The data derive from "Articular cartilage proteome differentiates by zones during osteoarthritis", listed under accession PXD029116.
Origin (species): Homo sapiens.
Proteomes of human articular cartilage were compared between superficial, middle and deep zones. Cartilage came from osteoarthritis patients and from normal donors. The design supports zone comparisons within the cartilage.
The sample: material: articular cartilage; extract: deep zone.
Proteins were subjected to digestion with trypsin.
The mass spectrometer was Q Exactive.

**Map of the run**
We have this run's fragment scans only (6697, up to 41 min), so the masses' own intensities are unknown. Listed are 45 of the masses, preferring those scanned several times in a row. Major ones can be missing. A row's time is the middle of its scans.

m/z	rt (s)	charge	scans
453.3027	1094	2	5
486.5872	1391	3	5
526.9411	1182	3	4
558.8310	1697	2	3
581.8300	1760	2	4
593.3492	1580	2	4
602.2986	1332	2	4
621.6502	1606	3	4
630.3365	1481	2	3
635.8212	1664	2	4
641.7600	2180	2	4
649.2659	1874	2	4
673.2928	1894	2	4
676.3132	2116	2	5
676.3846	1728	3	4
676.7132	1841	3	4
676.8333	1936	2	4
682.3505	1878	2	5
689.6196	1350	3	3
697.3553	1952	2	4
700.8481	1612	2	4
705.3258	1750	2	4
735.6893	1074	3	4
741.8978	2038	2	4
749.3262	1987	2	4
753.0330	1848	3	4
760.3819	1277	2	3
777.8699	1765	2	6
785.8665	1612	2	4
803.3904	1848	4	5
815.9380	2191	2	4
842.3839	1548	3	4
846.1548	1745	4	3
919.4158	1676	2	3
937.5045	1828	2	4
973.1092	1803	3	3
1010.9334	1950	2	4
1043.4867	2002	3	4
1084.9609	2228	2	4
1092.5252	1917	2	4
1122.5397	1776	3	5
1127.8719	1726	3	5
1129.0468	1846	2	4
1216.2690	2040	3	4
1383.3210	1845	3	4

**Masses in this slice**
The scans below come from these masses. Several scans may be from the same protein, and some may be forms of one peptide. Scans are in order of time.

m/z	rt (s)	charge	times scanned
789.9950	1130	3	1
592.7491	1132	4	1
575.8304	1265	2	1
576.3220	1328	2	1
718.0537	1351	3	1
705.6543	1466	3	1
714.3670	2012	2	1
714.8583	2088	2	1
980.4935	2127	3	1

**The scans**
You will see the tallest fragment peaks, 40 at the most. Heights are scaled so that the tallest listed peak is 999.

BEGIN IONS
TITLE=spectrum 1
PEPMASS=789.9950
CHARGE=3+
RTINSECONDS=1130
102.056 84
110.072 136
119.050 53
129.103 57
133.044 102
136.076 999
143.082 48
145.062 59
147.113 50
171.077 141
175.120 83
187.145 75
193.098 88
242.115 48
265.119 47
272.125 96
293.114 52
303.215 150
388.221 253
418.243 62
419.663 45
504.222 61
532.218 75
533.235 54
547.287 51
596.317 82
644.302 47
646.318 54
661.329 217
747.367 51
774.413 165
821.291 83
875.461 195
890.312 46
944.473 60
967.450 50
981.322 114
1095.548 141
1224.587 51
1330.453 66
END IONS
Suggested sequence: SGSYHC[Carbamidomethyl]EC[Carbamidomethyl]YEGYTLNEDRK (secure, 99%)
Protein: Matrilin-3 (MATN3, O15232)
Explained peaks: 136.08 (immonium Y), 661.33 (y5), 875.46 (y7), 774.41 (y6), 303.22 (y2), 1095.55 (y9), 110.07 (immonium H), 981.32 (b8), 133.04 (immonium C(cam)), 102.06 (immonium E), 821.29 (b7), 532.22 (b5), 1330.45 (b11), 418.24 (y3), 504.22 (a5), 145.06 (b2), 129.10 (y1-18), 293.11 (YE internal), 547.29 (y4), 1224.59 (y10), 147.11 (y1), 644.30 (y5-17), 265.12 (YT internal)

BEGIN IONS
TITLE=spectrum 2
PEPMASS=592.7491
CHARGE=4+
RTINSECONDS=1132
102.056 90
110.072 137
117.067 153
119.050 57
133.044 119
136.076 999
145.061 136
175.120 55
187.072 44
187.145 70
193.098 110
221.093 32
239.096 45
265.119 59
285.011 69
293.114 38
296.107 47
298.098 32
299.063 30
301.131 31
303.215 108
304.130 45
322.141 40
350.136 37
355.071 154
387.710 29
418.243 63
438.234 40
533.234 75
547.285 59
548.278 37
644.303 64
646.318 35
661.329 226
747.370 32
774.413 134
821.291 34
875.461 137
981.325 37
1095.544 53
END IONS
Same neutral mass as scan 1, at another charge and at about the same time. Recurring here: that scan's b8, y2, y3, y4, y5, y6, y7 and y9.
Suggested sequence: SGSYHC[Carbamidomethyl]EC[Carbamidomethyl]YEGYTLNEDRK (secure, 99%)
Protein: Matrilin-3 (MATN3, O15232)
Explained peaks: 136.08 (immonium Y), 661.33 (y5), 117.07 (a2), 110.07 (immonium H), 875.46 (y7), 145.06 (b2), 774.41 (y6), 133.04 (immonium C(cam)), 193.10 (GY-28 internal), 303.22 (y2), 102.06 (immonium E), 644.30 (y5-17), 418.24 (y3), 547.29 (y4), 265.12 (YT internal), 1095.54 (y9), 304.13 (GYT-18 internal), 187.07 (EG internal), 322.14 (GYT internal), 438.23 (y7^2+), 293.11 (YE internal), 981.33 (b8), 548.28 (y9^2+), 350.14 (YEG internal), 821.29 (b7), 221.09 (GY internal), 298.10 (HC[Carbamidomethyl] internal), 301.13 (YH internal), 387.71 (y6^2+)

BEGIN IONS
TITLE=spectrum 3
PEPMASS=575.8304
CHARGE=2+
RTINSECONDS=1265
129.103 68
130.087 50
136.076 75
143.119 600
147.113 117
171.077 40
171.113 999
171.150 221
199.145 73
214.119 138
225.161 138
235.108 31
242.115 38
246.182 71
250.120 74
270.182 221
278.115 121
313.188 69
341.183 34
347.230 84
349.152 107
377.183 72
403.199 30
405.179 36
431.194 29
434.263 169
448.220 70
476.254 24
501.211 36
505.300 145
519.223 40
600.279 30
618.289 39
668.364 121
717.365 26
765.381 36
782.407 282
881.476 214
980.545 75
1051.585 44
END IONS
Suggested sequence: VAVVNYASTVK (secure, 99%)
Protein: Matrilin-3 (MATN3, O15232)
Explained peaks: 171.11 (b2), 143.12 (a2), 782.41 (y7), 171.15 (VV-28 internal), 270.18 (b3), 881.48 (y8), 434.26 (y4), 505.30 (y5), 214.12 (VN internal), 668.36 (y6), 278.12 (NY internal), 147.11 (y1), 349.15 (NYA internal), 347.23 (y3), 980.55 (y9), 136.08 (immonium Y), 250.12 (NY-28 internal), 199.15 (VV internal), 377.18 (VNY internal), 246.18 (y2), 448.22 (VNYA internal), 313.19 (VVN internal), 129.10 (y1-18), 130.09 (y1-17), 1051.59 (y10), 765.38 (y7-17), 235.11 (YA internal), 476.25 (VVNY internal)

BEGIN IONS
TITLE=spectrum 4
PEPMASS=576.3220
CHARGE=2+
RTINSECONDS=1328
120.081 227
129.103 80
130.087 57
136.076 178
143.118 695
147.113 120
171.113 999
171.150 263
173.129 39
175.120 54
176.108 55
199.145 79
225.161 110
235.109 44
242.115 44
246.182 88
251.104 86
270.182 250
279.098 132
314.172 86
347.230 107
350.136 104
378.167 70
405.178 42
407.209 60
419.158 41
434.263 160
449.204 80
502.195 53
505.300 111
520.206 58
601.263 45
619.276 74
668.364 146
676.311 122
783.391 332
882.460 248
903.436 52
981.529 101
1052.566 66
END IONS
Against scan 3, this peptide measures about 0.98 Da heavier. Recurring here: scan 3's b2, b3, y1, y2, y3, y4, y5 and y6. Shifted by that mass: scan 3's y7 to 783.39, y8 to 882.46, y9 to 981.53, y10 to 1052.57.
Suggested sequence: VAVVN[Deamidated]YASTVK (secure, 99%)
Protein: Matrilin-3 (MATN3, O15232)
Explained peaks: 171.11 (b2), 143.12 (a2), 783.39 (y7), 171.15 (VV-28 internal), 270.18 (b3), 882.46 (y8), 136.08 (immonium Y), 434.26 (y4), 668.36 (y6), 279.10 (N[Deamidated]Y internal), 147.11 (y1), 505.30 (y5), 347.23 (y3), 350.14 (N[Deamidated]YA internal), 981.53 (y9), 246.18 (y2), 314.17 (VVN[Deamidated] internal), 251.10 (N[Deamidated]Y-28 internal), 129.10 (y1-18), 449.20 (VN[Deamidated]YA internal), 199.15 (VV internal), 378.17 (VN[Deamidated]Y internal), 1052.57 (y10), 130.09 (y1-17), 235.11 (YA internal)

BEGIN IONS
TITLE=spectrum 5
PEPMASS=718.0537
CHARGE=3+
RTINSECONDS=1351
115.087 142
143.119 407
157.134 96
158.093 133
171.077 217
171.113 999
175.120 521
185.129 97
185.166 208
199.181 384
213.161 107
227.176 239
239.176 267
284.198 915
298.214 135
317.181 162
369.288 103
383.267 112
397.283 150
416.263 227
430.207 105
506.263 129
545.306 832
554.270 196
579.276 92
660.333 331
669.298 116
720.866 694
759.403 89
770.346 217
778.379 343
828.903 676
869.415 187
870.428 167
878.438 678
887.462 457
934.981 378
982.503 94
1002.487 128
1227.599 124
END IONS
Suggested sequence: VAIIVTDGRPQDQVN[Deamidated]EVAAR (secure, 99%)
Protein: Matrilin-3 (MATN3, O15232)
Explained peaks: 171.11 (b2), 284.20 (b3), 545.31 (y5), 720.87 (y13^2+), 878.44 (y16^2+), 828.90 (y15^2+), 175.12 (y1), 887.46 (y8), 143.12 (a2), 199.18 (II-28 internal), 934.98 (y17^2+), 778.38 (y14^2+), 660.33 (y6), 227.18 (II internal), 416.26 (y4), 185.17 (IV-28 internal), 870.43 (y8-17), 397.28 (b4), 298.21 (AII internal), 158.09 (y1-17), 1002.49 (y9), 1227.60 (y11), 213.16 (IV internal), 430.21 (TDGR internal), 369.29 (a4), 185.13 (AI internal), 157.13 (AI-28 internal), 759.40 (y7)

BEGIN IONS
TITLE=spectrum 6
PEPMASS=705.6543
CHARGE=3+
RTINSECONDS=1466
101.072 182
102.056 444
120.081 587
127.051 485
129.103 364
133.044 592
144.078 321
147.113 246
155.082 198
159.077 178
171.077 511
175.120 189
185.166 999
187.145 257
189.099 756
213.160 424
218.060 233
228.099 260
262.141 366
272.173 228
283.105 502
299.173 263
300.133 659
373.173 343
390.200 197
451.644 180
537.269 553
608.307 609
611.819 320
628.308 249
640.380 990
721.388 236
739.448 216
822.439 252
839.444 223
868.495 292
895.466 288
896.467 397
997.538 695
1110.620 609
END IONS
Suggested sequence: LVSTEDAC[Carbamidomethyl]GC[Carbamidomethyl]EATLAFQDK (probable, 90%)
Protein: Matrilin-3 (MATN3, O15232)
Explained peaks: 185.17 (a2), 608.31 (y5), 133.04 (immonium C(cam)), 120.08 (immonium F), 537.27 (y4), 102.06 (immonium E), 213.16 (b2), 262.14 (y2), 129.10 (y1-18), 373.17 (y3-17), 822.44 (y7), 147.11 (y1), 721.39 (y6), 390.20 (y3), 101.07 (immonium Q)

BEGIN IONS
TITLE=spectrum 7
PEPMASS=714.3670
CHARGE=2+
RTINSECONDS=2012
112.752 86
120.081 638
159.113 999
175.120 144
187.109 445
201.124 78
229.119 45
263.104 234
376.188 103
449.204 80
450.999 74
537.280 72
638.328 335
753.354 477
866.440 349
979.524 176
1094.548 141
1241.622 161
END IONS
Suggested sequence: SVFDLIDTFQSR (secure, 99%)
Protein: Coiled-coil domain-containing protein 80 (CCDC80, Q76M96)
Explained peaks: 159.11 (a2), 120.08 (immonium F), 753.35 (y6), 187.11 (b2), 866.44 (y7), 638.33 (y5), 263.10 (FD internal), 979.52 (y8), 1241.62 (y10), 175.12 (y1), 1094.55 (y9), 376.19 (FDL internal), 449.20 (b4), 201.12 (DL-28 internal), 537.28 (y4), 229.12 (DL internal)

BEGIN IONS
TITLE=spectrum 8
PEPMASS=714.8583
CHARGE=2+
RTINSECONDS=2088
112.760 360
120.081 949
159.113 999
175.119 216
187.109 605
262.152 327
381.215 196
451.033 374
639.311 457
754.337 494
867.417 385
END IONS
Relative to scan 7, this peptide measures about 0.98 Da heavier. Recurring here: that scan's b2 and y1. Shifted by that mass: scan 7's y5 to 639.31, y6 to 754.34, y7 to 867.42.
Suggested sequence: SVFDLIDTFQ[Deamidated]SR (probable, 95%)
Protein: Coiled-coil domain-containing protein 80 (CCDC80, Q76M96)
Explained peaks: 159.11 (a2), 120.08 (immonium F), 187.11 (b2), 754.34 (y6), 639.31 (y5), 867.42 (y7), 262.15 (y2), 175.12 (y1)

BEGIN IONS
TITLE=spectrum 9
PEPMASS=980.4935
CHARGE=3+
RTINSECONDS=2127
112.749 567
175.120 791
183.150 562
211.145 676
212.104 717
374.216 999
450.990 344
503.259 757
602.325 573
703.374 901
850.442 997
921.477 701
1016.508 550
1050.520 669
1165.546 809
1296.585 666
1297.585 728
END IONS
Suggested sequence: ITPLSTGTMSGLAIQTAMDEAFTVEAGAR (probable, 90%)
Protein: Matrilin-3 (MATN3, O15232)
Explained peaks: 374.22 (y4), 850.44 (y8), 703.37 (y7), 1165.55 (y11), 175.12 (y1), 503.26 (y5), 1297.59 (y12 iso1), 921.48 (y9), 211.15 (PL internal), 1050.52 (y10), 1296.59 (y12), 602.33 (y6), 183.15 (PL-28 internal)

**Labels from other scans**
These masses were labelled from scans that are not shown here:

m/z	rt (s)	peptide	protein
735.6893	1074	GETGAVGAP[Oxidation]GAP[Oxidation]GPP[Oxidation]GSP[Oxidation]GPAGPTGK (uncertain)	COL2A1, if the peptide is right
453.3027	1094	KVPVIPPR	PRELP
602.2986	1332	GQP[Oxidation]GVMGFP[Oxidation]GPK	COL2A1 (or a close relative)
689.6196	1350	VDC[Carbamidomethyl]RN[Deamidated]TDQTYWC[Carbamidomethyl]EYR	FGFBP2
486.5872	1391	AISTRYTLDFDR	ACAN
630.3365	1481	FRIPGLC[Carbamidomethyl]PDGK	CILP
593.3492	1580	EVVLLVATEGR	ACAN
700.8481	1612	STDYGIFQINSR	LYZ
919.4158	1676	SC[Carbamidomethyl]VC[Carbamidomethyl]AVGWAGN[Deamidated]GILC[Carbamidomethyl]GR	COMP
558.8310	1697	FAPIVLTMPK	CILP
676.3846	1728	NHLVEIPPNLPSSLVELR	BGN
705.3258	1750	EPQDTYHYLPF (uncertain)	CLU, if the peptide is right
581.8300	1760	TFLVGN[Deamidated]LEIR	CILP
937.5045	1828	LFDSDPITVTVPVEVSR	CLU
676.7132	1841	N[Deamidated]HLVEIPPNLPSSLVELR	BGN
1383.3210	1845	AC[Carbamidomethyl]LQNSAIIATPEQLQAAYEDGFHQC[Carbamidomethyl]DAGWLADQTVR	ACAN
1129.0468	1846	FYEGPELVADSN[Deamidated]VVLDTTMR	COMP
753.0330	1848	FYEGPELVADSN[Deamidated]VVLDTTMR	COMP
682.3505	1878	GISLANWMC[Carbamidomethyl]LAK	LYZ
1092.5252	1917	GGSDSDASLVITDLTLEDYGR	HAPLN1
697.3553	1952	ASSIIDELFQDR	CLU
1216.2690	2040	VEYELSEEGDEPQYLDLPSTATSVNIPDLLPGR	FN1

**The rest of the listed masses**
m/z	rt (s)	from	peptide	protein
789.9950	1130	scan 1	SGSYHC[Carbamidomethyl]EC[Carbamidomethyl]YEGYTLNEDRK	MATN3
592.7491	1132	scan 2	SGSYHC[Carbamidomethyl]EC[Carbamidomethyl]YEGYTLNEDRK	MATN3
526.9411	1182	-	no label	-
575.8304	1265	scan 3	VAVVNYASTVK	MATN3
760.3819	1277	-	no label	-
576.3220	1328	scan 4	VAVVN[Deamidated]YASTVK	MATN3
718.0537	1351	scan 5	VAIIVTDGRPQDQVN[Deamidated]EVAAR	MATN3
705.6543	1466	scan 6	LVSTEDAC[Carbamidomethyl]GC[Carbamidomethyl]EATLAFQDK	MATN3
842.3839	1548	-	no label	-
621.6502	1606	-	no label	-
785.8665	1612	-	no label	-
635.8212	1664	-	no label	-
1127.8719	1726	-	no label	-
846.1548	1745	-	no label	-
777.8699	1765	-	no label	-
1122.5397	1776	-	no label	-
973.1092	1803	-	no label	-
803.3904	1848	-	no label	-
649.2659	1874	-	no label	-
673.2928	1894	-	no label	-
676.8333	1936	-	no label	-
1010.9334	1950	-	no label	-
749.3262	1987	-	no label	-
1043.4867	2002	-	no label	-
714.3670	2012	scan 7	SVFDLIDTFQSR	CCDC80
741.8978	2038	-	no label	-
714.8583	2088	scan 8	SVFDLIDTFQ[Deamidated]SR	CCDC80
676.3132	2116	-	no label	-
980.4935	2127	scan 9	ITPLSTGTMSGLAIQTAMDEAFTVEAGAR	MATN3
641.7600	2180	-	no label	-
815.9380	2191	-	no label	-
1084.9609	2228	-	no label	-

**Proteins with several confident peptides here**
- Scans 1, 2, 3, 4, 5, 6 and 9: 5 peptides of Matrilin-3 (MATN3, O15232). These scans cover residues 122-132, 153-181, 190-209, 326-344 and 439-457 of its 486 residues.